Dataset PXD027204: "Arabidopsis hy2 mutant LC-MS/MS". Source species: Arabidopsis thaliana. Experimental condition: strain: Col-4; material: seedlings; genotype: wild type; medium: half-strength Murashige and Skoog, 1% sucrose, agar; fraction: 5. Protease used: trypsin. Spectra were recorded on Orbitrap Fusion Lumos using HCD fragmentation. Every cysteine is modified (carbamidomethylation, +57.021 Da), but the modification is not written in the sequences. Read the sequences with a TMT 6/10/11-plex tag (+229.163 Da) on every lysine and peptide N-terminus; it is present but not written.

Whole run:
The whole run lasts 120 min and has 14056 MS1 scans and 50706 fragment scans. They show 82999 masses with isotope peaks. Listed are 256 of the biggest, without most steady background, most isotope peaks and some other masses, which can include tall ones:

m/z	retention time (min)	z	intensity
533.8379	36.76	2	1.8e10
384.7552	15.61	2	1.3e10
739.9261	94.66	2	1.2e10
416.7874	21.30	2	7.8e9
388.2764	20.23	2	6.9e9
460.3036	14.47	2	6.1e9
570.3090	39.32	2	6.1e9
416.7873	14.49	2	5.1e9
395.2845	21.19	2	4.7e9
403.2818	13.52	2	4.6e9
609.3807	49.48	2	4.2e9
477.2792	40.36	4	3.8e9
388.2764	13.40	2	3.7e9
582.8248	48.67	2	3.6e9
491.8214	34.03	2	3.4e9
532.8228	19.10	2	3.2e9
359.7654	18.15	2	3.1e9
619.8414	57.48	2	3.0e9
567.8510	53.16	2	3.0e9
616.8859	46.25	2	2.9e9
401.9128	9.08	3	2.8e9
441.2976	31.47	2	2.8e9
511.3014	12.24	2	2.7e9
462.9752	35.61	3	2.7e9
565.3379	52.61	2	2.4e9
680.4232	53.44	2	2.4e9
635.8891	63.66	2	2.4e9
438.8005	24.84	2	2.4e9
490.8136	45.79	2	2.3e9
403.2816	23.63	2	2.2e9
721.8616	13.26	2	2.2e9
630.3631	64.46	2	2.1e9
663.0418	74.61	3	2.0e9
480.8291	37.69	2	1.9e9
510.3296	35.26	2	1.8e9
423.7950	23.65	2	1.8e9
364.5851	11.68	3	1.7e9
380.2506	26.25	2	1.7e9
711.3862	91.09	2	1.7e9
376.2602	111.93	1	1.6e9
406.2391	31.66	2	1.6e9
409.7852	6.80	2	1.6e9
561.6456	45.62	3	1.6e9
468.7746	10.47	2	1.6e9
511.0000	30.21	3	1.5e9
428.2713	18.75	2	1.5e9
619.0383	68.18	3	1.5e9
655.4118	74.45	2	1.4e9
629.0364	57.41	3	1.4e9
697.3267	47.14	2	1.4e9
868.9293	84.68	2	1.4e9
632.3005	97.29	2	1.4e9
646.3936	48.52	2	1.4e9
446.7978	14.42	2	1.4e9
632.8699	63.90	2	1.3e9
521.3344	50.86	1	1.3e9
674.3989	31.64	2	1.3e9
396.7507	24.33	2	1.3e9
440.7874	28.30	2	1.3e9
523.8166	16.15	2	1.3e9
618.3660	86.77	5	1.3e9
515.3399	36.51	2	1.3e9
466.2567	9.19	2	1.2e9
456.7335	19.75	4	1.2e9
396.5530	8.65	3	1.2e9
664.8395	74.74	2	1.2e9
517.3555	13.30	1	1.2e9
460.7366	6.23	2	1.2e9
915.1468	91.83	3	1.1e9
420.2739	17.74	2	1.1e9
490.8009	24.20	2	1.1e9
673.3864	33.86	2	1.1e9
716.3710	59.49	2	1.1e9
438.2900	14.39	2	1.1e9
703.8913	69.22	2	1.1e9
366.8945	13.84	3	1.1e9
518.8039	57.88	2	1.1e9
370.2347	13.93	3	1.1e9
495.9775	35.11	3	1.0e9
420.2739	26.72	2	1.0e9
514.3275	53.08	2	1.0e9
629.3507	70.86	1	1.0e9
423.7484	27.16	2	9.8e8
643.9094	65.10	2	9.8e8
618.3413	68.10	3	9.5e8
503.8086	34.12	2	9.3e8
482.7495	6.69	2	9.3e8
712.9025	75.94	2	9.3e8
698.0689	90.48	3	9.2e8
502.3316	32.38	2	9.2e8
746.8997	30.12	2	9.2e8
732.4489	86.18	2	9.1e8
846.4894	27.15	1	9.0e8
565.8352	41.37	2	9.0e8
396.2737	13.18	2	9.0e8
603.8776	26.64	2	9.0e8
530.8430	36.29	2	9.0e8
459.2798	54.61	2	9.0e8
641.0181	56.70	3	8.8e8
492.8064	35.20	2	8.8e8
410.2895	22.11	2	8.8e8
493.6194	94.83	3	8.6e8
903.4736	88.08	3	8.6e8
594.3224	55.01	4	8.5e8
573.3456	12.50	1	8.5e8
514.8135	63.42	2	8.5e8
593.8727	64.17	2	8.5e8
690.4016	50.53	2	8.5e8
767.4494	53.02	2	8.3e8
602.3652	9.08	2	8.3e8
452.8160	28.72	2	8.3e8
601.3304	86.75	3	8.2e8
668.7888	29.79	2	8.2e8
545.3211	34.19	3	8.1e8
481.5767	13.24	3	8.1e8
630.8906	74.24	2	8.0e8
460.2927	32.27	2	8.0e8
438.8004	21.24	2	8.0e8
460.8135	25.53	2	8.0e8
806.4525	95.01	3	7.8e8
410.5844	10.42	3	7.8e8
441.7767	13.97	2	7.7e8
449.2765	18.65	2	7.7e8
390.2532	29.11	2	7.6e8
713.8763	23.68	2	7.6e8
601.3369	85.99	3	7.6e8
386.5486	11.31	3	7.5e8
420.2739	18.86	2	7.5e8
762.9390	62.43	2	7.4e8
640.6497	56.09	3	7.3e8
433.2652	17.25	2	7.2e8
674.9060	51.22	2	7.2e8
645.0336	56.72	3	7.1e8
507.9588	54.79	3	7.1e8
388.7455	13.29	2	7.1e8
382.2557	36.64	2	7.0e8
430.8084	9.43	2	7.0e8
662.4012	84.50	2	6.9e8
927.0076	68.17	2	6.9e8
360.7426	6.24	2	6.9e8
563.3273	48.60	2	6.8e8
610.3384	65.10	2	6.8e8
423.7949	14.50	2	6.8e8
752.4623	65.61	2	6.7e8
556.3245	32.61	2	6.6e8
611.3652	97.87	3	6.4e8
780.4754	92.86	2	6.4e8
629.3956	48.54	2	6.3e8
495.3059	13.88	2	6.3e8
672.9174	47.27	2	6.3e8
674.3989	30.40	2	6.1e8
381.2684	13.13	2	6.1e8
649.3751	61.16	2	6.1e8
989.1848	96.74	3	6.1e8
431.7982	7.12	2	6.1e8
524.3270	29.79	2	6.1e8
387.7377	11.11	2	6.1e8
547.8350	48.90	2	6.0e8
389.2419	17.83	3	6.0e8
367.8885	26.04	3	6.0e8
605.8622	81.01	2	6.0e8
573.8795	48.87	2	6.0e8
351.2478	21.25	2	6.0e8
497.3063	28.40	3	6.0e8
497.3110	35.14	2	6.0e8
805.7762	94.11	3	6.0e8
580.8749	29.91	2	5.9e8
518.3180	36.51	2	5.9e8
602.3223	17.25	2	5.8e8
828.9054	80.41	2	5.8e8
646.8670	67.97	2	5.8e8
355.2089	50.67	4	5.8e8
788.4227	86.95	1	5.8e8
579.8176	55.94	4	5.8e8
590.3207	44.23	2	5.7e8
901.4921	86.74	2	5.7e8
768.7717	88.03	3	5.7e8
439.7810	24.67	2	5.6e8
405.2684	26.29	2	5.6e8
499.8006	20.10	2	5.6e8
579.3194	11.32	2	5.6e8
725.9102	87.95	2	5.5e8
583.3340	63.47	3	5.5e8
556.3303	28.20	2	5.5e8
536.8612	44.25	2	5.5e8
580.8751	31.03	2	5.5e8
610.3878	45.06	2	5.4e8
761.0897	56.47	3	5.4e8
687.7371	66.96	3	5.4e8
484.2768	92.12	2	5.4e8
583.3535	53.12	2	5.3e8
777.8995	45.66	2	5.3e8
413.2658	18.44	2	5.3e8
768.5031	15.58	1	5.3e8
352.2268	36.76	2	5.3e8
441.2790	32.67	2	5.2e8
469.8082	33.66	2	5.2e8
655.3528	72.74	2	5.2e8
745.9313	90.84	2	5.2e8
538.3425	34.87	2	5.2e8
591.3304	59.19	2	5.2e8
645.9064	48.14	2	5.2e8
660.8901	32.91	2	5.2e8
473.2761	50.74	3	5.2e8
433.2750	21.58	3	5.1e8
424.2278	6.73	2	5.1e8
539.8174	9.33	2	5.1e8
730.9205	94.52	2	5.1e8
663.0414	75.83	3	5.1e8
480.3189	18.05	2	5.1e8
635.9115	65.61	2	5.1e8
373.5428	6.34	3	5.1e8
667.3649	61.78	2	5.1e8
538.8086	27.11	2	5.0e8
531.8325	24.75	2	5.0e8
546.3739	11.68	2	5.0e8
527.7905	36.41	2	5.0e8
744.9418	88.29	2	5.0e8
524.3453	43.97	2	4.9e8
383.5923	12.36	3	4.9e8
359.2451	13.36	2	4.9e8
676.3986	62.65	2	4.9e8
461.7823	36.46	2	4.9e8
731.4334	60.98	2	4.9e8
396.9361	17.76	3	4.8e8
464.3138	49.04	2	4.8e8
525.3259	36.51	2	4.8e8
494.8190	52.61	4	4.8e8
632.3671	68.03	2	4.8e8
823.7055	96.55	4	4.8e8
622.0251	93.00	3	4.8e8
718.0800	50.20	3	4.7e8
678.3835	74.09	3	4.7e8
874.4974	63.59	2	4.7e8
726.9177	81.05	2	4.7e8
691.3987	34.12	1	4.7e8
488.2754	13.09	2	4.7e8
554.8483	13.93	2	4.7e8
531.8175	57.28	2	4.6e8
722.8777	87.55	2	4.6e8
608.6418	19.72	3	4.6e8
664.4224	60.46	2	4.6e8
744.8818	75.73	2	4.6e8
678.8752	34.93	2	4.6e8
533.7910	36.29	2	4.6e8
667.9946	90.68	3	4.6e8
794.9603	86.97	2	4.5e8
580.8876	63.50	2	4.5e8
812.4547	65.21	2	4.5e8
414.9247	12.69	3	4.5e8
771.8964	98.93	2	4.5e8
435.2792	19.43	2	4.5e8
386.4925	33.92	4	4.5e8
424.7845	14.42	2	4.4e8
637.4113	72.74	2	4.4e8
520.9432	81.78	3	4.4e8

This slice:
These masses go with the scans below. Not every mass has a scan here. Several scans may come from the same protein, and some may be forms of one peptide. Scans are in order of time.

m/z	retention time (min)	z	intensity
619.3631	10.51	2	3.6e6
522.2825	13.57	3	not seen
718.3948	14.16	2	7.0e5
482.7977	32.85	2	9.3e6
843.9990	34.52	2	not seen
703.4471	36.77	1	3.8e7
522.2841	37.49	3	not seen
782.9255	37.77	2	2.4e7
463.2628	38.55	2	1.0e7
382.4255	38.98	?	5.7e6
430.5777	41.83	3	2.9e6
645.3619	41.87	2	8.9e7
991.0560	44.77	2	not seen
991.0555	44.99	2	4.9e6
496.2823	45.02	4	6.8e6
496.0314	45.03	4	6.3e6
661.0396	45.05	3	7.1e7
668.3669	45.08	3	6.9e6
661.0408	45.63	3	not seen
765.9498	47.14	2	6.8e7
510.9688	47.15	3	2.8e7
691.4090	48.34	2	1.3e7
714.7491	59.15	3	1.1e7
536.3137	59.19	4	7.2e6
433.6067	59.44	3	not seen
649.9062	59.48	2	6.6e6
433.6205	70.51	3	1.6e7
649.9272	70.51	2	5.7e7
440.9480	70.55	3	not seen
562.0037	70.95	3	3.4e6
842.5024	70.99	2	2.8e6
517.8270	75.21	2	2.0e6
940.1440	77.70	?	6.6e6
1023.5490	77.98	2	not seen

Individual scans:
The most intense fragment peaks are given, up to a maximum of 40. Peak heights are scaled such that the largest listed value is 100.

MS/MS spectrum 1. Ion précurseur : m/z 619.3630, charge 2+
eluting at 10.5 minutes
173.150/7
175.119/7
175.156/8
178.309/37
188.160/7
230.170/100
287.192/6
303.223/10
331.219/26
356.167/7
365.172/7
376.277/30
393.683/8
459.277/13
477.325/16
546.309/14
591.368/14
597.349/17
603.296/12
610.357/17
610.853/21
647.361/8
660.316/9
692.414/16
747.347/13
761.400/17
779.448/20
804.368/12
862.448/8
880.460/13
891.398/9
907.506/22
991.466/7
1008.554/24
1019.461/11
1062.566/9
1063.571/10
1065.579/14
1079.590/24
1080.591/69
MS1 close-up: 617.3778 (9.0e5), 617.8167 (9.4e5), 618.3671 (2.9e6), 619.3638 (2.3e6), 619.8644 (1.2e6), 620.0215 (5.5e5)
Peptide call: TFLTTNRR
Assignment confidence: possible
Protein: NMNAT (AXX17_At5g54960, A0A178UGL5), if the peptide is right
Identified fragments:
m/z 175.119: y1
m/z 230.170: intact tag
m/z 303.223: a1
m/z 331.219: b1
m/z 546.309: y4
m/z 591.368: b3
m/z 610.357: parent-H2O^2+
m/z 610.853: parent-NH3^2+
m/z 647.361: y5
m/z 692.414: b4
m/z 907.506: b6

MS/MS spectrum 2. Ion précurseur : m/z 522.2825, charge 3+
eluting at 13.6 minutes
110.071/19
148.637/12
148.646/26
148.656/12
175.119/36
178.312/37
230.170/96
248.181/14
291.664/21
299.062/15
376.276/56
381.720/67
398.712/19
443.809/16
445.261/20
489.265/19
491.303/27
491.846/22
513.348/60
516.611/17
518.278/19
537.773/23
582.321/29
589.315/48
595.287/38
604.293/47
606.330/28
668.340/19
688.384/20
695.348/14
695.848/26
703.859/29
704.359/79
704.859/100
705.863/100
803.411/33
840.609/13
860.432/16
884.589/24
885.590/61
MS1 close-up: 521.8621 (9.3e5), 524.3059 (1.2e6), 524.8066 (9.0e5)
Peptide call: NSSAVDRDDK
Assignment confidence: confident
Protein: BRI1 kinase inhibitor 1 (BKI1, Q9FMZ0)
Identified fragments:
m/z 230.170: intact tag
m/z 376.276: y1
m/z 381.720: y4^2+
m/z 491.303: y2
m/z 516.611: parent-NH3^3+
m/z 518.278: b3
m/z 537.773: b8^2+
m/z 589.315: b4
m/z 595.287: b9^2+
m/z 606.330: y3
m/z 688.384: b5
m/z 803.411: b6
m/z 860.432: y5-NH3

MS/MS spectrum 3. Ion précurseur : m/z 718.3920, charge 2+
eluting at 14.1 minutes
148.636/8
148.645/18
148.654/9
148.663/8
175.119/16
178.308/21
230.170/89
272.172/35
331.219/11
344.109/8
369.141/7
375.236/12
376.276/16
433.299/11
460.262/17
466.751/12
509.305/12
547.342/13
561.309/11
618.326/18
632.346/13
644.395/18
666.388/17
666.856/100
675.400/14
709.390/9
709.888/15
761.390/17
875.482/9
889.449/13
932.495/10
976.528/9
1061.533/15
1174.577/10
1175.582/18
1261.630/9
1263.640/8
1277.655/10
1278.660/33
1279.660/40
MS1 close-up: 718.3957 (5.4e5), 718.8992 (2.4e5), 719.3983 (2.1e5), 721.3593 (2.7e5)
Peptide call: TETAEQNGK
Assignment confidence: confident
Protein: Uncharacterized protein (AXX17_At5g05610, A0A178UFW7)
Identified fragments:
m/z 230.170: intact tag
m/z 331.219: b1
m/z 376.276: y1
m/z 433.299: y2
m/z 460.262: b2
m/z 547.342: y3
m/z 561.309: b3
m/z 632.346: b4
m/z 675.400: y4
m/z 709.390: parent-H2O^2+
m/z 709.888: parent-NH3^2+
m/z 761.390: b5
m/z 875.482: y6
m/z 889.449: b6
m/z 976.528: y7

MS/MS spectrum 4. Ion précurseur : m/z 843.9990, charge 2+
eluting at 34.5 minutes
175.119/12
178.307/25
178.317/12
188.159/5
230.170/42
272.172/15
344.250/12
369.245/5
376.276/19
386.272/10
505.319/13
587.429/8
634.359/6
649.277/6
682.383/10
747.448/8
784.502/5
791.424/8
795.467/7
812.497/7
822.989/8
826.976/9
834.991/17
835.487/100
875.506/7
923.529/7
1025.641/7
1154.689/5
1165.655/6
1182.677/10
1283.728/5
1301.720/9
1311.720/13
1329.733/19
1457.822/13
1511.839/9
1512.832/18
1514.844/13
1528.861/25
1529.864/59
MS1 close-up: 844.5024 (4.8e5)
Peptide call: RQNAIQLEEK
Assignment confidence: confident
Protein: Clathrin light chain 2 (CLC2, O04209)
Identified fragments:
m/z 230.170: intact tag
m/z 376.276: y1
m/z 386.272: b1
m/z 505.319: y2
m/z 634.359: y3
m/z 682.383: b4-NH3
m/z 747.448: y4
m/z 784.502: a5
m/z 795.467: b5-NH3
m/z 812.497: b5
m/z 834.991: parent-H2O^2+
m/z 835.487: parent-NH3^2+
m/z 875.506: y5
m/z 923.529: b6-NH3
m/z 1154.689: a8
m/z 1165.655: b8-NH3
m/z 1182.677: b8
m/z 1283.728: y9-H2O
m/z 1301.720: y9
m/z 1311.720: b9

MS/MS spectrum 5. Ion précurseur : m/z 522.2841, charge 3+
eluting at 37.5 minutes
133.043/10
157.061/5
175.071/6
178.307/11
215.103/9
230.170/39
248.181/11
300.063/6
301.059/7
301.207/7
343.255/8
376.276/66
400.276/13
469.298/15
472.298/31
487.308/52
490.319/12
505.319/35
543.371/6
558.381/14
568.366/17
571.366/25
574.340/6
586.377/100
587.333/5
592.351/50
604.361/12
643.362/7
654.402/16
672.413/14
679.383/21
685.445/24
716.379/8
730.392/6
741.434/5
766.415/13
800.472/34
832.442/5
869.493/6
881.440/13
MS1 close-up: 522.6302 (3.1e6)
Peptide call: IEVTCENNK
Assignment confidence: confident
Protein: Clathrin light chain 2 (CLC2, O04209)
Identified fragments:
m/z 133.043: Imm-C(cam)
m/z 230.170: intact tag
m/z 343.255: b1
m/z 376.276: y1
m/z 472.298: b2
m/z 490.319: y2
m/z 543.371: a3
m/z 571.366: b3
m/z 587.333: y3-NH3
m/z 604.361: y3
m/z 654.402: b4-H2O
m/z 672.413: b4
m/z 716.379: y4-NH3
m/z 832.442: b5
Likely interfering peptide: AVSVVDSSSEK, charge 3, m/z 522.63; its peaks: b2 400.276, b3 487.308, y2 505.319, b4 586.377, y3 592.351, y4 679.383, b5 685.445, y5 766.415, b6 800.472, y6 881.440

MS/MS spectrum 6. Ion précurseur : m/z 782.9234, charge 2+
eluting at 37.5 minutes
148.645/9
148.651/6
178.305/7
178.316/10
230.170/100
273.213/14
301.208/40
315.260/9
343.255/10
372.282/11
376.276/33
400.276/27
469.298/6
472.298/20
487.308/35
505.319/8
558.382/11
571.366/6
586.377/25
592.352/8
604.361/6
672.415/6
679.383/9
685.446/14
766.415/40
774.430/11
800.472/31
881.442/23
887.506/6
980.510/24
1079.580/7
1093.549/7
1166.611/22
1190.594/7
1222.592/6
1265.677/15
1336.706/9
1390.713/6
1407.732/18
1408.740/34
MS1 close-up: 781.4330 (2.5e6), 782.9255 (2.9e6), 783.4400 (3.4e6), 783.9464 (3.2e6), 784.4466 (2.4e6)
Same neutral mass as scan 5, at another charge and at about the same time. The peaks in common include that scan's b1, b2, b3, b4, y1 and y3.
Peptide call: IEVTCENNK
Assignment confidence: probable
Protein: Clathrin light chain 2 (CLC2, O04209)
Identified fragments:
m/z 230.170: intact tag
m/z 315.260: a1
m/z 343.255: b1
m/z 376.276: y1
m/z 472.298: b2
m/z 571.366: b3
m/z 604.361: y3
m/z 672.415: b4
m/z 1093.549: y7
m/z 1222.592: y8
Likely interfering peptide: AVSVVDSSSEK, charge 2, m/z 783.44; its peaks: b2 400.276, b3 487.308, y2 505.319, b4 586.377, y3 592.352, y4 679.383, b5 685.446, y5 766.415, b6 800.472, y6 881.442, b7 887.506, y7 980.510, y8 1079.580, y9 1166.611, y10 1265.677

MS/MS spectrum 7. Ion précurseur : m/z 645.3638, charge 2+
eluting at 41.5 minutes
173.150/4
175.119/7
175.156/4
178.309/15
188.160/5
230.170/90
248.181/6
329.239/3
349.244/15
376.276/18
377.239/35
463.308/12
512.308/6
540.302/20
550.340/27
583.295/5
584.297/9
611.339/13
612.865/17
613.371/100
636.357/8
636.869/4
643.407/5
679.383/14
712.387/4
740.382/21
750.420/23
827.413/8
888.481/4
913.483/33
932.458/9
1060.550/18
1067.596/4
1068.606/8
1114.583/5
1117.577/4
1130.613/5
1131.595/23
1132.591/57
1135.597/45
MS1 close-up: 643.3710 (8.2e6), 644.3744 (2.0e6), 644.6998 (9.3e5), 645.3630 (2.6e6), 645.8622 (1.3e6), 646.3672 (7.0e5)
Peptide call: FYAESSK
Assignment confidence: confident
Protein: Clathrin light chain 2 (CLC2, O04209)
Identified fragments:
m/z 230.170: intact tag
m/z 349.244: a1
m/z 376.276: y1
m/z 377.239: b1
m/z 463.308: y2
m/z 512.308: a2
m/z 540.302: b2
m/z 550.340: y3
m/z 611.339: b3
m/z 636.357: parent-H2O^2+
m/z 679.383: y4
m/z 712.387: a4
m/z 740.382: b4
m/z 750.420: y5
m/z 827.413: b5
m/z 913.483: y6

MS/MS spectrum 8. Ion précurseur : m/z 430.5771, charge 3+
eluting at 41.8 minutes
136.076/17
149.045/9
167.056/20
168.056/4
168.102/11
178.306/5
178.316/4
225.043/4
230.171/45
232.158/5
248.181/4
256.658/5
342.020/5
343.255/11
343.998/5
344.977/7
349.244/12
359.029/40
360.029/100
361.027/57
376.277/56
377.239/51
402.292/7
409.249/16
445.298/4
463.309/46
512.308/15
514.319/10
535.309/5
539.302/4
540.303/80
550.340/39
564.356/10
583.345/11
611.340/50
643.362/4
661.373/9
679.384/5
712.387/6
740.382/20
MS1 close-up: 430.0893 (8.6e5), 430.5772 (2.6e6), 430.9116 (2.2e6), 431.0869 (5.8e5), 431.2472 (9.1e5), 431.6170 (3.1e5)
Same neutral mass as scan 7, in a different charge state and at about the same time. The peaks in common include that scan's b1, b2, b3, b4, y1, y2, y3 and y4.
Peptide call: FYAESSK
Assignment confidence: confident
Protein: Clathrin light chain 2 (CLC2, O04209)
Identified fragments:
m/z 136.076: Imm-Y
m/z 230.171: intact tag
m/z 232.158: y2^2+
m/z 349.244: a1
m/z 376.277: y1
m/z 377.239: b1
m/z 445.298: y2-H2O
m/z 463.309: y2
m/z 512.308: a2
m/z 540.303: b2
m/z 550.340: y3
m/z 583.345: a3
m/z 611.340: b3
m/z 661.373: y4-H2O
m/z 679.384: y4
m/z 712.387: a4
m/z 740.382: b4

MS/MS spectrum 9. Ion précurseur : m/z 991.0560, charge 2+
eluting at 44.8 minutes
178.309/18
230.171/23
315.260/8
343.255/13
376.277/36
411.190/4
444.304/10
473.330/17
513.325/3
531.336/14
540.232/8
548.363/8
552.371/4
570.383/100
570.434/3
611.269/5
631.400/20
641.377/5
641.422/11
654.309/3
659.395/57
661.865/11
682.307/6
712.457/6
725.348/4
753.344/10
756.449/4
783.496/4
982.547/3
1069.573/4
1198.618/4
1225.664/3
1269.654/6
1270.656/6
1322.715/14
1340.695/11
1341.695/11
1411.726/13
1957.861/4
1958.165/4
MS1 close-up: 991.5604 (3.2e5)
Peptide call: LTSQPPSEEAAAPPK
Assignment confidence: confident
Protein: Clathrin light chain 2 (CLC2, O04209)
Identified fragments:
m/z 230.171: intact tag
m/z 315.260: a1
m/z 343.255: b1
m/z 376.277: y1
m/z 411.190: internal PPSE
m/z 444.304: b2
m/z 473.330: y2
m/z 513.325: b3-H2O
m/z 531.336: b3
m/z 540.232: internal PPSEE
m/z 552.371: y3-H2O
m/z 570.383: y3
m/z 611.269: internal PPSEEA
m/z 631.400: a4
m/z 641.377: b4-H2O
m/z 641.422: y4
m/z 659.395: b4
m/z 661.865: y11^2+
m/z 712.457: y5
m/z 756.449: b5
m/z 783.496: y6
m/z 982.547: parent-NH3^2+
m/z 1069.573: b8
m/z 1198.618: b9
m/z 1225.664: y10
m/z 1269.654: b10
m/z 1270.656: b10 iso1
m/z 1322.715: y11
m/z 1340.695: b11
m/z 1341.695: b11 iso1
m/z 1411.726: b12

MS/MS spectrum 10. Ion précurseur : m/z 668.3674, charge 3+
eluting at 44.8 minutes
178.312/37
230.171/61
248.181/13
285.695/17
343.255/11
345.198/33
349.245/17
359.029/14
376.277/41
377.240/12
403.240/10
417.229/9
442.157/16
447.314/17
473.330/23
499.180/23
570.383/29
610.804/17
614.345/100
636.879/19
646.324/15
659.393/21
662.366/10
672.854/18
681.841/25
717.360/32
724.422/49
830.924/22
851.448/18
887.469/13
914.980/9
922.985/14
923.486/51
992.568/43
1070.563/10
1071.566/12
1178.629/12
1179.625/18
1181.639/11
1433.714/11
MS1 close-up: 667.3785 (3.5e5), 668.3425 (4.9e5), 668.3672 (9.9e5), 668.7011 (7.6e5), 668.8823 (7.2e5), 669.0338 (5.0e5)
Peptide call: LTSQPPSEEAAAPPK plus a sodium ion in place of a proton (+21.982 Da), site not determined
Assignment confidence: possible
Protein: Clathrin light chain 2 (CLC2, O04209), if the peptide is right
Identified fragments:
m/z 230.171: intact tag
m/z 285.695: y3^2+
m/z 343.255: b1
m/z 376.277: y1
m/z 473.330: y2
m/z 570.383: y3
m/z 659.393: b4
m/z 662.366: parent-H2O^3+
m/z 672.854: y11^2+
m/z 830.924: y14^2+
m/z 1433.714: b12

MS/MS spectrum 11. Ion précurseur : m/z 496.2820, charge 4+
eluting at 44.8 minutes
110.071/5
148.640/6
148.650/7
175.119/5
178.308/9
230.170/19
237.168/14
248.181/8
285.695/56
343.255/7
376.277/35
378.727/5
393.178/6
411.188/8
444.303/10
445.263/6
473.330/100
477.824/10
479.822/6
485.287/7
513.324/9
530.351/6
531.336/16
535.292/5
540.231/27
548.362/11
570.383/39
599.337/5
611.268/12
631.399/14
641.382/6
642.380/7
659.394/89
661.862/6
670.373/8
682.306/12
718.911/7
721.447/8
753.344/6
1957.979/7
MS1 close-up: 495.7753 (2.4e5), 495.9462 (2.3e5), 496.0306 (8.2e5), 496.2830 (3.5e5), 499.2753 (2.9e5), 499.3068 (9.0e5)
Peptide call: LTSQPPSEEAAAPPK via the M+1 peak
Assignment confidence: confident
Protein: Clathrin light chain 2 (CLC2, O04209)
Identified fragments:
m/z 230.170: intact tag
m/z 237.168: y2^2+
m/z 285.695: y3^2+
m/z 343.255: b1
m/z 376.277: y1
m/z 411.188: internal PPSE
m/z 444.303: b2
m/z 473.330: y2
m/z 513.324: b3-H2O
m/z 531.336: b3
m/z 540.231: internal PPSEE
m/z 570.383: y3
m/z 611.268: internal PPSEEA
m/z 631.399: a4
m/z 641.382: b4-H2O
m/z 642.380: b4-H2O iso1
m/z 659.394: b4
m/z 661.862: y11^2+

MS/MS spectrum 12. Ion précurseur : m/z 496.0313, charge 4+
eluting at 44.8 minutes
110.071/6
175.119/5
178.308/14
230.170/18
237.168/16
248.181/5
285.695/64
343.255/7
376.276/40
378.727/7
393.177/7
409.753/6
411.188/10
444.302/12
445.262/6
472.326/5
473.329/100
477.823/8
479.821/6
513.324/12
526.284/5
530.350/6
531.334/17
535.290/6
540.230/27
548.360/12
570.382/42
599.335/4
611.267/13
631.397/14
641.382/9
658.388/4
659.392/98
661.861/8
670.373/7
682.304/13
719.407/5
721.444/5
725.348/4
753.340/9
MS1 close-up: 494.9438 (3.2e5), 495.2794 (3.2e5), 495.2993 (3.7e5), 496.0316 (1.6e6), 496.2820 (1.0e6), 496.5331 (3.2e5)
The same neutral mass as scan 9, in a different charge state and at about the same time. Shared peaks include that scan's b1, b2, b3, b4, y1, y2, y3 and y11^2+.
Peptide call: LTSQPPSEEAAAPPK
Assignment confidence: confident
Protein: Clathrin light chain 2 (CLC2, O04209)
Identified fragments:
m/z 230.170: intact tag
m/z 237.168: y2^2+
m/z 285.695: y3^2+
m/z 343.255: b1
m/z 376.276: y1
m/z 411.188: internal PPSE
m/z 444.302: b2
m/z 473.329: y2
m/z 513.324: b3-H2O
m/z 531.334: b3
m/z 540.230: internal PPSEE
m/z 570.382: y3
m/z 611.267: internal PPSEEA
m/z 631.397: a4
m/z 641.382: b4-H2O
m/z 659.392: b4
m/z 661.861: y11^2+

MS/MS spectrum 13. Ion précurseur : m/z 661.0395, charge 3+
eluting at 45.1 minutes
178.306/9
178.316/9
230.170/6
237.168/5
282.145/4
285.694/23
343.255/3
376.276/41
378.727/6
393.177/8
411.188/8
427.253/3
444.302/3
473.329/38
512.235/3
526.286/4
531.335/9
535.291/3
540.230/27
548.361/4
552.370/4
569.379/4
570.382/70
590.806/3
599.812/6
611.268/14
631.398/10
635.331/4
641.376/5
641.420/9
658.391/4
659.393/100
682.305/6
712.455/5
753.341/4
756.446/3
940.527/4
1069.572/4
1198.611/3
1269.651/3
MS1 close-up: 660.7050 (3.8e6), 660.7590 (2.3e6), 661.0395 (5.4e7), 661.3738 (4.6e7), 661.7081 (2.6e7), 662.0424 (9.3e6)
Same neutral mass as scan 12, at another charge and at about the same time. Recurring here: that scan's b2, b3, b4, y1, y2, y2^2+, y3 and y3^2+.
Peptide call: LTSQPPSEEAAAPPK
Assignment confidence: confident
Protein: Clathrin light chain 2 (CLC2, O04209)
Identified fragments:
m/z 230.170: intact tag
m/z 237.168: y2^2+
m/z 282.145: internal PPS
m/z 285.694: y3^2+
m/z 343.255: b1
m/z 376.276: y1
m/z 411.188: internal PPSE
m/z 444.302: b2
m/z 473.329: y2
m/z 531.335: b3
m/z 540.230: internal PPSEE
m/z 552.370: y3-H2O
m/z 570.382: y3
m/z 611.268: internal PPSEEA
m/z 631.398: a4
m/z 641.376: b4-H2O
m/z 641.420: y4
m/z 659.393: b4
m/z 712.455: y5
m/z 756.446: b5
m/z 940.527: b7
m/z 1069.572: b8
m/z 1198.611: b9
m/z 1269.651: b10

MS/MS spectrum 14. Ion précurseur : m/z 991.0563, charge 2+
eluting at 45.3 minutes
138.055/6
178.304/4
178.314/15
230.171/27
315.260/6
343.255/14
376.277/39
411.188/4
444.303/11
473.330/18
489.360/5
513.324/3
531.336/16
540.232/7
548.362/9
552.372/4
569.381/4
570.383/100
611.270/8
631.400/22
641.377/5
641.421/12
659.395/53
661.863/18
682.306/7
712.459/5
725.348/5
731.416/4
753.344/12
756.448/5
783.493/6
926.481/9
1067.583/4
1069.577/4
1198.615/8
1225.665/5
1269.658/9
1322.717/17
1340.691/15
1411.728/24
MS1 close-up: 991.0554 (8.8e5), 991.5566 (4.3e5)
The same precursor as scan 9. Recurring here: that scan's y2, y3, y4, y5, y6, y10, y11 and y11^2+.
Peptide call: LTSQPPSEEAAAPPK
Assignment confidence: confident
Protein: Clathrin light chain 2 (CLC2, O04209)
Identified fragments:
m/z 230.171: intact tag
m/z 315.260: a1
m/z 343.255: b1
m/z 376.277: y1
m/z 411.188: internal PPSE
m/z 444.303: b2
m/z 473.330: y2
m/z 513.324: b3-H2O
m/z 531.336: b3
m/z 540.232: internal PPSEE
m/z 552.372: y3-H2O
m/z 570.383: y3
m/z 611.270: internal PPSEEA
m/z 631.400: a4
m/z 641.377: b4-H2O
m/z 641.421: y4
m/z 659.395: b4
m/z 661.863: y11^2+
m/z 712.459: y5
m/z 756.448: b5
m/z 783.493: y6
m/z 1069.577: b8
m/z 1198.615: b9
m/z 1225.665: y10
m/z 1269.658: b10
m/z 1322.717: y11
m/z 1340.691: b11
m/z 1411.728: b12

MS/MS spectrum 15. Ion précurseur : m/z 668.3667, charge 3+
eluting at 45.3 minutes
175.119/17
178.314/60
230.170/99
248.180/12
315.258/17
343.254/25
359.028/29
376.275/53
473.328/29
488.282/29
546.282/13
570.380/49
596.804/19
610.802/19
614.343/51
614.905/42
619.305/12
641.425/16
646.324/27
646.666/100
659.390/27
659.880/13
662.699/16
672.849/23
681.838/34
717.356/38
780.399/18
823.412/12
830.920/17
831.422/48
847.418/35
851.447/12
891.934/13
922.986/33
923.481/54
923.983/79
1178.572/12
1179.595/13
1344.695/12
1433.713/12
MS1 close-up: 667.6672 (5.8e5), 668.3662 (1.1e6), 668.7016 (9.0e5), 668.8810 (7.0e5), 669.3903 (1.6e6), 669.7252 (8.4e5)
Compared with scan 14, the neutral mass is about 21.98 Da heavier. The peaks in common include that scan's b1, b4, y1, y2 and y3. Shifted by that mass, divided by the ion's charge: scan 14's b12 to 1433.713, y11 to 1344.695, y11^2+ to 672.849.
Peptide call: LTSQPPSEEAAAPPK plus a sodium ion in place of a proton (+21.982 Da), site not determined
Assignment confidence: probable
Protein: Clathrin light chain 2 (CLC2, O04209)
Identified fragments:
m/z 230.170: intact tag
m/z 315.258: a1
m/z 343.254: b1
m/z 376.275: y1
m/z 473.328: y2
m/z 570.380: y3
m/z 659.390: b4
m/z 672.849: y11^2+
m/z 780.399: y13^2+
m/z 830.920: y14^2+
m/z 1344.695: y11
m/z 1433.713: b12

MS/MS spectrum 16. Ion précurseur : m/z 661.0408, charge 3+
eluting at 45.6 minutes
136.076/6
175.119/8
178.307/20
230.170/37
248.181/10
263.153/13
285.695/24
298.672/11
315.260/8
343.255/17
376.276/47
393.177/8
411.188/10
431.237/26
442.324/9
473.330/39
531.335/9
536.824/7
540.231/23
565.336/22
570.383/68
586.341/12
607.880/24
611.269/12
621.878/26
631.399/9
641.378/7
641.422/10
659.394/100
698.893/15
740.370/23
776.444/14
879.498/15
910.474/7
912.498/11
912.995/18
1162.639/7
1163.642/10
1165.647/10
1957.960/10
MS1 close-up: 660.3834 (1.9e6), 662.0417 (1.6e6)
The same neutral mass as scan 14, at another charge and at about the same time. The peaks in common include scan 14's b1, b3, b4, y1, y2, y3 and y4.
Peptide call: LTSQPPSEEAAAPPK
Assignment confidence: confident
Protein: Clathrin light chain 2 (CLC2, O04209)
Identified fragments:
m/z 230.170: intact tag
m/z 285.695: y3^2+
m/z 315.260: a1
m/z 343.255: b1
m/z 376.276: y1
m/z 411.188: internal PPSE
m/z 473.330: y2
m/z 531.335: b3
m/z 540.231: internal PPSEE
m/z 570.383: y3
m/z 611.269: internal PPSEEA
m/z 631.399: a4
m/z 641.378: b4-H2O
m/z 641.422: y4
m/z 659.394: b4

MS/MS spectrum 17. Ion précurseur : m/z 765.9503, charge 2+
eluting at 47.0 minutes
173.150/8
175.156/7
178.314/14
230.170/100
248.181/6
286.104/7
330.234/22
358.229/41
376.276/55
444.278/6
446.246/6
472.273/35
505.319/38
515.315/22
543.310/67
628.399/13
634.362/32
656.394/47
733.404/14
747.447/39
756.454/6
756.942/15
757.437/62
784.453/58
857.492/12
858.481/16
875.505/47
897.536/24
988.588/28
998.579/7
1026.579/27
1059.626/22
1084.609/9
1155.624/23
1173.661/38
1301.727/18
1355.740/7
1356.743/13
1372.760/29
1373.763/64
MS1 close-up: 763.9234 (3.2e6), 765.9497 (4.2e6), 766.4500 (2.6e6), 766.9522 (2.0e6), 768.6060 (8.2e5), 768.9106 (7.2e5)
Compared with scan 4, this peptide measures about 156.10 Da lighter. Shared peaks include scan 4's y1, y2, y3, y4 and y5. Shifted by that mass: that scan's b5 to 656.394 (b4 here), b8 to 1026.579 (b7 here), b9 to 1155.624 (b8 here).
Peptide call: QNAIQLEEK
Assignment confidence: confident
Protein: Clathrin light chain 2 (CLC2, O04209)
Identified fragments:
m/z 230.170: intact tag
m/z 330.234: a1
m/z 358.229: b1
m/z 376.276: y1
m/z 444.278: a2
m/z 472.273: b2
m/z 505.319: y2
m/z 515.315: a3
m/z 543.310: b3
m/z 628.399: a4
m/z 634.362: y3
m/z 656.394: b4
m/z 747.447: y4
m/z 756.454: a5
m/z 756.942: parent-H2O^2+
m/z 757.437: parent-NH3^2+
m/z 784.453: b5
m/z 857.492: y5-H2O
m/z 858.481: y5-NH3
m/z 875.505: y5
m/z 897.536: b6
m/z 988.588: y6
m/z 998.579: a7
m/z 1026.579: b7
m/z 1059.626: y7
m/z 1155.624: b8
m/z 1173.661: y8

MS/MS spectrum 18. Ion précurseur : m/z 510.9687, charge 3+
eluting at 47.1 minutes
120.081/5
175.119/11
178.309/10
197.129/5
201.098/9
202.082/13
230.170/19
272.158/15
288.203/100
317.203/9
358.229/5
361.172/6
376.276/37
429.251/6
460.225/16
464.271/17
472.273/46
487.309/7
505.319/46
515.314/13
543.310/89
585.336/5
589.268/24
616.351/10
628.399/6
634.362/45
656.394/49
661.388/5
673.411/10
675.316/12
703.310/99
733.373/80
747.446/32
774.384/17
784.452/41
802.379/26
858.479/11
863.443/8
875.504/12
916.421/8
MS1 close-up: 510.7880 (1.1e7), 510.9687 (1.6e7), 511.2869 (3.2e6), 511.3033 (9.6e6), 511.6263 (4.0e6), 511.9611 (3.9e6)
The same neutral mass as scan 17, in a different charge state and at about the same time. The peaks in common include scan 17's b3, b4, b5, y1, y2, y3, y4 and y5.
Peptide call: QNAIQLEEK
Assignment confidence: confident
Protein: Clathrin light chain 2 (CLC2, O04209)
Identified fragments:
m/z 230.170: intact tag
m/z 358.229: b1
m/z 376.276: y1
m/z 429.251: y5-H2O^2+
m/z 472.273: b2
m/z 487.309: y2-H2O
m/z 505.319: y2
m/z 515.314: a3
m/z 543.310: b3
m/z 616.351: y3-H2O
m/z 628.399: a4
m/z 634.362: y3
m/z 656.394: b4
m/z 747.446: y4
m/z 784.452: b5
m/z 858.479: y5-NH3
m/z 875.504: y5

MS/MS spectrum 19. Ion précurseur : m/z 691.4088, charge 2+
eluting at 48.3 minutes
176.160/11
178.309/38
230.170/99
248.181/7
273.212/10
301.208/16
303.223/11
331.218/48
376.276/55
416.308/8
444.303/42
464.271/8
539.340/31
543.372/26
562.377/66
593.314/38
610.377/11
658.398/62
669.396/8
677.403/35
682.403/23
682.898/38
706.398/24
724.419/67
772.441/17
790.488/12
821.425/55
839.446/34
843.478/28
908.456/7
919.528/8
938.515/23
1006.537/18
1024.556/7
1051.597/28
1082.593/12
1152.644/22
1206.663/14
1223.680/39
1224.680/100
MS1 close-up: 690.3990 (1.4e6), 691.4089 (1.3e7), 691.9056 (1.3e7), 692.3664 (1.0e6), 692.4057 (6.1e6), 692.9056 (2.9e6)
Peptide call: TLVDNAYK
Assignment confidence: confident
Protein: Uncharacterized protein (AXX17_At5g05610, A0A178UFW7)
Identified fragments:
m/z 230.170: intact tag
m/z 303.223: a1
m/z 331.218: b1
m/z 376.276: y1
m/z 416.308: a2
m/z 444.303: b2
m/z 539.340: y2
m/z 543.372: b3
m/z 610.377: y3
m/z 658.398: b4
m/z 682.403: parent-H2O^2+
m/z 682.898: parent-NH3^2+
m/z 724.419: y4
m/z 772.441: b5
m/z 839.446: y5
m/z 843.478: b6
m/z 938.515: y6
m/z 1006.537: b7
m/z 1051.597: y7

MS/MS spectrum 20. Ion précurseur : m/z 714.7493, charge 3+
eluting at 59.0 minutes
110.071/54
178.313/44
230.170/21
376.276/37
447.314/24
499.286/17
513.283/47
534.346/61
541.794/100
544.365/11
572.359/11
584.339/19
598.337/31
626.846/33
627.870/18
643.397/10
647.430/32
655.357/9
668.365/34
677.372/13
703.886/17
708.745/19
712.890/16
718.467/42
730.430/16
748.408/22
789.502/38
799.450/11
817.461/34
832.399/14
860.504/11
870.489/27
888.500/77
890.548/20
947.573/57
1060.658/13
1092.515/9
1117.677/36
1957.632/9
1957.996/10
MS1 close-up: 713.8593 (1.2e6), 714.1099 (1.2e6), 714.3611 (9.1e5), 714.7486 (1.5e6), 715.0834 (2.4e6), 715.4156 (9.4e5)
Peptide call: GIATASSAHGLGTAALSAK
Assignment confidence: confident
Protein: Plastidal glycolate/glycerate translocator 1, chloroplastic (PLGG1, Q9FVQ4)
Identified fragments:
m/z 110.071: Imm-H
m/z 230.170: intact tag
m/z 376.276: y1
m/z 447.314: y2
m/z 513.283: b9^2+
m/z 534.346: y3
m/z 541.794: b10^2+
m/z 544.365: a4
m/z 572.359: b4
m/z 598.337: b11^2+
m/z 626.846: b12^2+
m/z 627.870: y11^2+
m/z 643.397: b5
m/z 647.430: y4
m/z 668.365: b13-H2O^2+
m/z 677.372: b13^2+
m/z 703.886: b14-H2O^2+
m/z 708.745: parent-H2O^3+
m/z 712.890: b14^2+
m/z 718.467: y5
m/z 730.430: b6
m/z 748.408: b15^2+
m/z 789.502: y6
m/z 799.450: b7-H2O
m/z 817.461: b7
m/z 860.504: a8
m/z 870.489: b8-H2O
m/z 888.500: b8
m/z 890.548: y7
m/z 947.573: y8
m/z 1060.658: y9
m/z 1117.677: y10

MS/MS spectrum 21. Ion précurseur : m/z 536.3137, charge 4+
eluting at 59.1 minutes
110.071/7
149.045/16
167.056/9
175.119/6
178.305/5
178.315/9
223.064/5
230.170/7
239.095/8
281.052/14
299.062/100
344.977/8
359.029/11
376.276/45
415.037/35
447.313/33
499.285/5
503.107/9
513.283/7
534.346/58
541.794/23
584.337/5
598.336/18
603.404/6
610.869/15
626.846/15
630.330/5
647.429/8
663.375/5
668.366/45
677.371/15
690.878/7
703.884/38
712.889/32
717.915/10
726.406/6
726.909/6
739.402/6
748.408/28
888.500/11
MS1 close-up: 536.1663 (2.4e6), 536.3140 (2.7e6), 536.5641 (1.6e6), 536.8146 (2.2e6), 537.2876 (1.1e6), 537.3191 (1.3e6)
The same neutral mass as scan 20, at another charge and at about the same time. The peaks in common include scan 20's b12^2+, b13^2+, b14^2+, b15^2+, y1, y2, y3 and y4.
Peptide call: GIATASSAHGLGTAALSAK
Assignment confidence: confident
Protein: Plastidal glycolate/glycerate translocator 1, chloroplastic (PLGG1, Q9FVQ4)
Identified fragments:
m/z 110.071: Imm-H
m/z 230.170: intact tag
m/z 376.276: y1
m/z 447.313: y2
m/z 513.283: b9^2+
m/z 534.346: y3
m/z 541.794: b10^2+
m/z 598.336: b11^2+
m/z 626.846: b12^2+
m/z 647.429: y4
m/z 668.366: b13-H2O^2+
m/z 677.371: b13^2+
m/z 703.884: b14-H2O^2+
m/z 712.889: b14^2+
m/z 739.402: b15-H2O^2+
m/z 748.408: b15^2+
m/z 888.500: b8

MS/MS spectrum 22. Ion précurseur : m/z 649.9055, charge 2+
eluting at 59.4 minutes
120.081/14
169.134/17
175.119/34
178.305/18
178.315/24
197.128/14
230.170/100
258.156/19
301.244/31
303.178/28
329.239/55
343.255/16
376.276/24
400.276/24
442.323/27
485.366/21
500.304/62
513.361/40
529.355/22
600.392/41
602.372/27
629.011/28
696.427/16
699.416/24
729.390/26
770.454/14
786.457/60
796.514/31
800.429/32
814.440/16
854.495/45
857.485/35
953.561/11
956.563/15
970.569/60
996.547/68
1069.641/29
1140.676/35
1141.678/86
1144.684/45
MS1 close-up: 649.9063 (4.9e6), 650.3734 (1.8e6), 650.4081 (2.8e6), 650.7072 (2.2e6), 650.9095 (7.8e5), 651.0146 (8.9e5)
Peptide call: VLSAPVLSQR
Assignment confidence: confident
Protein: Uncharacterized protein (AXX17_At5g05610, A0A178UFW7)
Identified fragments:
m/z 175.119: y1
m/z 230.170: intact tag
m/z 301.244: a1
m/z 303.178: y2
m/z 329.239: b1
m/z 442.323: b2
m/z 529.355: b3
m/z 600.392: b4
m/z 699.416: y6
m/z 770.454: y7
m/z 796.514: b6
m/z 857.485: y8
m/z 970.569: y9

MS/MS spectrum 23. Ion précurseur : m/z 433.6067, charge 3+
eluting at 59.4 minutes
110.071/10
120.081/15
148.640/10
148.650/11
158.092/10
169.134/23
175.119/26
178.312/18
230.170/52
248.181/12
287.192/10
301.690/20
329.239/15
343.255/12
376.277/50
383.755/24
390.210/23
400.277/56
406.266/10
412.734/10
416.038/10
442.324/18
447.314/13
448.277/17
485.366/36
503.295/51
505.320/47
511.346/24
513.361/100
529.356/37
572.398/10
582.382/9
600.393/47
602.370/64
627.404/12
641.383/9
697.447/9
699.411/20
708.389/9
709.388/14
Same neutral mass as scan 22, in a different charge state and at about the same time. The peaks in common include scan 22's b1, b2, b3, b4, y1 and y6.
Peptide call: VLSAPVLSQR
Assignment confidence: confident
Protein: Uncharacterized protein (AXX17_At5g05610, A0A178UFW7)
Identified fragments:
m/z 158.092: y1-NH3
m/z 175.119: y1
m/z 230.170: intact tag
m/z 329.239: b1
m/z 390.210: y3
m/z 442.324: b2
m/z 503.295: y4
m/z 511.346: b3-H2O
m/z 529.356: b3
m/z 572.398: a4
m/z 582.382: b4-H2O
m/z 600.393: b4
m/z 602.370: y5
m/z 697.447: b5
m/z 699.411: y6

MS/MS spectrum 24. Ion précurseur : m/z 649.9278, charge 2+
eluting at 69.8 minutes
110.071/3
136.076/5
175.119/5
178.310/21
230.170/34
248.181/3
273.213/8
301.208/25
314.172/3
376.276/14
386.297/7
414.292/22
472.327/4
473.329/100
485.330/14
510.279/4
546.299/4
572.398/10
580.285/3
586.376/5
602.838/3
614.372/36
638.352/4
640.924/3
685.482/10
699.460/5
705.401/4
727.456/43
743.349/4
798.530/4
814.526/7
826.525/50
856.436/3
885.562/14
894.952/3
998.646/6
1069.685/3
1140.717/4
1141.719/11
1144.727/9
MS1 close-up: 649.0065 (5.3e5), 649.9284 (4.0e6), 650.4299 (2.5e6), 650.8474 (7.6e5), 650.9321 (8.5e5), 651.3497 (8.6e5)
Peptide call: AIAELVPK
Assignment confidence: confident
Protein: Clathrin light chain 2 (CLC2, O04209)
Identified fragments:
m/z 230.170: intact tag
m/z 273.213: a1
m/z 301.208: b1
m/z 314.172: internal IAE
m/z 376.276: y1
m/z 386.297: a2
m/z 414.292: b2
m/z 473.329: y2
m/z 485.330: b3
m/z 572.398: y3
m/z 586.376: a4
m/z 614.372: b4
m/z 640.924: parent-H2O^2+
m/z 685.482: y4
m/z 699.460: a5
m/z 727.456: b5
m/z 798.530: a6
m/z 814.526: y5
m/z 826.525: b6
m/z 885.562: y6
m/z 998.646: y7

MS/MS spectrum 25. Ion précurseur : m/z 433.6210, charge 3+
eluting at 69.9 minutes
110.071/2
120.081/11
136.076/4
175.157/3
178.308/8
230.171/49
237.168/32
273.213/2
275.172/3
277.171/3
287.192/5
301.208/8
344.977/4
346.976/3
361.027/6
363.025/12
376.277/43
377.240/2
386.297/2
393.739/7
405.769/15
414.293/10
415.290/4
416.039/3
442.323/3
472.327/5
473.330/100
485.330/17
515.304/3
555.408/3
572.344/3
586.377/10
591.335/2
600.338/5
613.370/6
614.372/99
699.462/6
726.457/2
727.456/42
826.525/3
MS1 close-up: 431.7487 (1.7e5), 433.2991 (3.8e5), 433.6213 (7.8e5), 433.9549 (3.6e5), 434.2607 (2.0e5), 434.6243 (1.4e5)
Same neutral mass as scan 24, in a different charge state and at about the same time. The peaks in common include that scan's b1, b2, b3, b4, b5, b6, y1 and y2.
Peptide call: AIAELVPK
Assignment confidence: confident
Protein: Clathrin light chain 2 (CLC2, O04209)
Identified fragments:
m/z 230.171: intact tag
m/z 237.168: y2^2+
m/z 273.213: a1
m/z 301.208: b1
m/z 376.277: y1
m/z 386.297: a2
m/z 414.293: b2
m/z 473.330: y2
m/z 485.330: b3
m/z 586.377: a4
m/z 614.372: b4
m/z 699.462: a5
m/z 727.456: b5
m/z 826.525: b6

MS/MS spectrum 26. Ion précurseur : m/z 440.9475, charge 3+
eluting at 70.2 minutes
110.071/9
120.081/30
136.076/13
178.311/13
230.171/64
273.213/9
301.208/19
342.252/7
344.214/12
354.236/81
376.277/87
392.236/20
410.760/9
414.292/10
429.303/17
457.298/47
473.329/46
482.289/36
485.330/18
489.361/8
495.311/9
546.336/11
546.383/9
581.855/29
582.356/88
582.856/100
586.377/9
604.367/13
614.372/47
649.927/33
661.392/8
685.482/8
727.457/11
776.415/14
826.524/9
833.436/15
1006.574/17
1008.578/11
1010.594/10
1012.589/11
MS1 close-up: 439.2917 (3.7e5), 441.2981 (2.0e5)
Peptide call: unassigned

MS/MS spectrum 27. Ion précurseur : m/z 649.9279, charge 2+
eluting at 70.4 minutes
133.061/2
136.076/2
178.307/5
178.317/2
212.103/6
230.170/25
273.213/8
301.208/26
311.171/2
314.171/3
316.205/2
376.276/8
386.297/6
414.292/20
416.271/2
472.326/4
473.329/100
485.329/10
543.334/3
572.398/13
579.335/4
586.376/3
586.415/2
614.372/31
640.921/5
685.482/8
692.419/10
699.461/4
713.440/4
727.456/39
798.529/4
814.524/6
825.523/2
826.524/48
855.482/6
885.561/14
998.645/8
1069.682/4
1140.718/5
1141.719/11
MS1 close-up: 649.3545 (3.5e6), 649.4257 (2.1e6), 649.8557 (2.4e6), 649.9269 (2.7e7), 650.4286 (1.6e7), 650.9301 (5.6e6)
The same neutral mass as scan 25, at another charge. The peaks in common include that scan's b1, b2, b3, b4, b5, b6, y1 and y2.
Peptide call: AIAELVPK
Assignment confidence: confident
Protein: Clathrin light chain 2 (CLC2, O04209)
Identified fragments:
m/z 230.170: intact tag
m/z 273.213: a1
m/z 301.208: b1
m/z 314.171: internal IAE
m/z 376.276: y1
m/z 386.297: a2
m/z 414.292: b2
m/z 473.329: y2
m/z 485.329: b3
m/z 572.398: y3
m/z 586.376: a4
m/z 614.372: b4
m/z 640.921: parent-H2O^2+
m/z 685.482: y4
m/z 699.461: a5
m/z 727.456: b5
m/z 798.529: a6
m/z 814.524: y5
m/z 826.524: b6
m/z 885.561: y6
m/z 998.645: y7

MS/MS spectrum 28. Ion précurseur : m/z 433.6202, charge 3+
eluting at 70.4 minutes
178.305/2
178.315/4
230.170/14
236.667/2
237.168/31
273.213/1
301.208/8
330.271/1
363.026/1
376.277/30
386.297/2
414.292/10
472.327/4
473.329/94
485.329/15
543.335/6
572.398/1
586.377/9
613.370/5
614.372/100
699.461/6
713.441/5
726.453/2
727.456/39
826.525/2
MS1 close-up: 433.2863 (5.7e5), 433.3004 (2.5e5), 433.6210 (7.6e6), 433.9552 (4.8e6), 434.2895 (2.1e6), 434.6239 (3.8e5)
The same neutral mass as scan 24, at another charge. Shared peaks include that scan's b2, b3, b4, b5, b6, y1, y2 and y3.
Peptide call: AIAELVPK
Assignment confidence: confident
Protein: Clathrin light chain 2 (CLC2, O04209)
Identified fragments:
m/z 230.170: intact tag
m/z 237.168: y2^2+
m/z 273.213: a1
m/z 301.208: b1
m/z 376.277: y1
m/z 386.297: a2
m/z 414.292: b2
m/z 473.329: y2
m/z 485.329: b3
m/z 572.398: y3
m/z 586.377: a4
m/z 614.372: b4
m/z 699.461: a5
m/z 727.456: b5
m/z 826.525: b6

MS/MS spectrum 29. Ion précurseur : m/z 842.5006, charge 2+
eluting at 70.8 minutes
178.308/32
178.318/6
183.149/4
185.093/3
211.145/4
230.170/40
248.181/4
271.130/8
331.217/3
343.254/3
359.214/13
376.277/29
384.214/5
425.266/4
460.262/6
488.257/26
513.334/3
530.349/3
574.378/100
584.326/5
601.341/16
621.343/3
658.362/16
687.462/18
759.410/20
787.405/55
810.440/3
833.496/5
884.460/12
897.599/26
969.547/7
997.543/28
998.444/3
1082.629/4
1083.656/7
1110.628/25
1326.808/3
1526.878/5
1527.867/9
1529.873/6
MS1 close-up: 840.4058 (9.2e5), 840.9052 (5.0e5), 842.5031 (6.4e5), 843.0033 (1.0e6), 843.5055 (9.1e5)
Peptide call: EELGEPIIPTK
Assignment confidence: confident
Protein: Uncharacterized protein (AXX17_At5g05610, A0A178UFW7)
Identified fragments:
m/z 183.149: internal PI-CO
m/z 211.145: internal PI
m/z 230.170: intact tag
m/z 331.217: a1
m/z 359.214: b1
m/z 376.277: y1
m/z 460.262: a2
m/z 488.257: b2
m/z 574.378: y3
m/z 601.341: b3
m/z 658.362: b4
m/z 687.462: y4
m/z 759.410: a5
m/z 787.405: b5
m/z 833.496: parent-H2O^2+
m/z 884.460: b6
m/z 897.599: y6
m/z 969.547: a7
m/z 997.543: b7
m/z 1082.629: a8
m/z 1083.656: y8
m/z 1110.628: b8

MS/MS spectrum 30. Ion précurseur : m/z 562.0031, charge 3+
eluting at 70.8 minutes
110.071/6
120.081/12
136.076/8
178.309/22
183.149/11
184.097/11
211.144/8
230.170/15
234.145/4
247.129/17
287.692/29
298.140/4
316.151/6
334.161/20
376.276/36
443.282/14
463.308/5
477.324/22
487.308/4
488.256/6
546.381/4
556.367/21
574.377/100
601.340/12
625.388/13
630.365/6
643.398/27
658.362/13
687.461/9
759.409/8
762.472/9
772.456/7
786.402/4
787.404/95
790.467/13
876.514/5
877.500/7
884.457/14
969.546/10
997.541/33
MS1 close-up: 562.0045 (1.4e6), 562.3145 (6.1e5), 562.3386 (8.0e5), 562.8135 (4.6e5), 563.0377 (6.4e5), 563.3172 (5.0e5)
The same neutral mass as scan 29, in a different charge state and at about the same time. Recurring here: scan 29's b3, b4, b5, b6, b7, y1, y3 and y4.
Peptide call: EELGEPIIPTK
Assignment confidence: confident
Protein: Uncharacterized protein (AXX17_At5g05610, A0A178UFW7)
Identified fragments:
m/z 183.149: internal PI-CO
m/z 211.144: internal PI
m/z 230.170: intact tag
m/z 287.692: y3^2+
m/z 376.276: y1
m/z 477.324: y2
m/z 488.256: b2
m/z 556.367: y3-H2O
m/z 574.377: y3
m/z 601.340: b3
m/z 630.365: a4
m/z 658.362: b4
m/z 687.461: y4
m/z 759.409: a5
m/z 787.404: b5
m/z 884.457: b6
m/z 969.546: a7
m/z 997.541: b7

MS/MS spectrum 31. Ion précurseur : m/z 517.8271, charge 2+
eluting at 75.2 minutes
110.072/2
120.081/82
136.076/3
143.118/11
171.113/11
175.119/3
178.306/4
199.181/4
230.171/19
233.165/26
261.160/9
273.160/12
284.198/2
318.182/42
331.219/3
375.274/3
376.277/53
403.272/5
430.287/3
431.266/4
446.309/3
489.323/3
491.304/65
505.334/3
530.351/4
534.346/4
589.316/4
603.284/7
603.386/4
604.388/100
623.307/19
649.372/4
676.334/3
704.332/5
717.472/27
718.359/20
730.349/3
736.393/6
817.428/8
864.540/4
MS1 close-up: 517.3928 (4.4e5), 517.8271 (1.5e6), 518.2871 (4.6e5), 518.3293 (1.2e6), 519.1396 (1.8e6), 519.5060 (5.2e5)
Peptide call: not identified

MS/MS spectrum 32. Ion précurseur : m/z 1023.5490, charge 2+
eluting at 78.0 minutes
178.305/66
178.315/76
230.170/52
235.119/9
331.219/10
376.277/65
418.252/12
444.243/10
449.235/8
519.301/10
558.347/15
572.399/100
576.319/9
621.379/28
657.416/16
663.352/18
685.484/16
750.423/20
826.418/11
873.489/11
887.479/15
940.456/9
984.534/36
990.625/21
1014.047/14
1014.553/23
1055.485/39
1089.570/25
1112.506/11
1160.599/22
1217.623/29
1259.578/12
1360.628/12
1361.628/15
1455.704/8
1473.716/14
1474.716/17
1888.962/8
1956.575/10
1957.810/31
Peptide call: TSTGSYNDGFTLPVK via the M+1 peak
Assignment confidence: probable
Protein: BRI1 kinase inhibitor 1 (BKI1, Q9FMZ0)
Identified fragments:
m/z 230.170: intact tag
m/z 331.219: b1
m/z 376.277: y1
m/z 418.252: b2
m/z 519.301: b3
m/z 572.399: y3
m/z 576.319: b4
m/z 663.352: b5
m/z 685.484: y4
m/z 826.418: b6
m/z 940.456: b7
m/z 990.625: y7
m/z 1014.047: parent-H2O^2+
m/z 1014.553: parent-H2O^2+ iso1
m/z 1055.485: b8
m/z 1112.506: b9
m/z 1259.578: b10
m/z 1360.628: b11
m/z 1361.628: b11 iso1
m/z 1455.704: b12-H2O
m/z 1473.716: b12
m/z 1474.716: b12 iso1

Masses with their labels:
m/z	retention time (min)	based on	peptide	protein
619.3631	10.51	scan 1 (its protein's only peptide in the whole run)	TFLTTNRR (only a guess)	NMNAT (A0A178UGL5), if the peptide is right (rests on one peptide)
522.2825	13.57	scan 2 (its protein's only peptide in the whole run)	NSSAVDRDDK	BKI1 (rests on one peptide)
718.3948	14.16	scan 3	TETAEQNGK	Uncharacterized protein (A0A178UFW7)
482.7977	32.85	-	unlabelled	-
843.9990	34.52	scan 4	RQNAIQLEEK	CLC2
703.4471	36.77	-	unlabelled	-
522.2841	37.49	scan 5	IEVTCENNK	CLC2
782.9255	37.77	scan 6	IEVTCENNK	CLC2
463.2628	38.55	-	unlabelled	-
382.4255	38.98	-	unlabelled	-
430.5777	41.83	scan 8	FYAESSK	CLC2
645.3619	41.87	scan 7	FYAESSK	CLC2
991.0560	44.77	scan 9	LTSQPPSEEAAAPPK	CLC2
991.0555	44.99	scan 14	LTSQPPSEEAAAPPK	CLC2
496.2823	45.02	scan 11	LTSQPPSEEAAAPPK via the M+1 peak	CLC2
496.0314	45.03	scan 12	LTSQPPSEEAAAPPK	CLC2
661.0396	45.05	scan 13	LTSQPPSEEAAAPPK	CLC2
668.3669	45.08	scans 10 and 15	LTSQPPSEEAAAPPK and a sodium ion in place of a proton (+21.982 Da), position not fixed by the fragments	CLC2
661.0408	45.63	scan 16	LTSQPPSEEAAAPPK	CLC2
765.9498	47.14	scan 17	QNAIQLEEK	CLC2
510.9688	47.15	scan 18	QNAIQLEEK	CLC2
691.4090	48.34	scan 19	TLVDNAYK	Uncharacterized protein (A0A178UFW7)
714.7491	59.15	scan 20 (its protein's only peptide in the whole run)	GIATASSAHGLGTAALSAK	PLGG1 (rests on one peptide)
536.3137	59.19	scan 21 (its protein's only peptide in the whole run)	GIATASSAHGLGTAALSAK	PLGG1 (rests on one peptide)
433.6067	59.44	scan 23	VLSAPVLSQR	Uncharacterized protein (A0A178UFW7)
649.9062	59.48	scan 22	VLSAPVLSQR	Uncharacterized protein (A0A178UFW7)
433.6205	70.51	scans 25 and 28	AIAELVPK	CLC2
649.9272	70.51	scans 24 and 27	AIAELVPK	CLC2
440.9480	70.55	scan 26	unlabelled	-
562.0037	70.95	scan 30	EELGEPIIPTK	Uncharacterized protein (A0A178UFW7)
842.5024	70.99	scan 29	EELGEPIIPTK	Uncharacterized protein (A0A178UFW7)
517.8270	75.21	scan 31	unlabelled	-
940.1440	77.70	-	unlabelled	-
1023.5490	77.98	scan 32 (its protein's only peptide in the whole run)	TSTGSYNDGFTLPVK via the M+1 peak	BKI1 (rests on one peptide)

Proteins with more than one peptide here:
- Scans 2 and 32: 2 peptides of BRI1 kinase inhibitor 1 (BKI1, Q9FMZ0). These scans cover residues 108-122 and 324-333 of its 337 residues.
- Scans 3, 19, 22, 23, 29 and 30: 4 peptides of Uncharacterized protein (AXX17_At5g05610, A0A178UFW7). These scans cover residues 286-293, 372-381, 555-565 and 575-583 of its 663 residues.
- Scans 4, 5, 6, 7, 8, 9, 11, 12, 13, 14, 15, 16, 17, 18, 24, 25, 27 and 28: 6 peptides of Clathrin light chain 2 (CLC2, O04209). These scans cover residues 96-105, 131-139, 156-162, 167-174 and 230-244 of its 258 residues. Scan 10 may belong here too.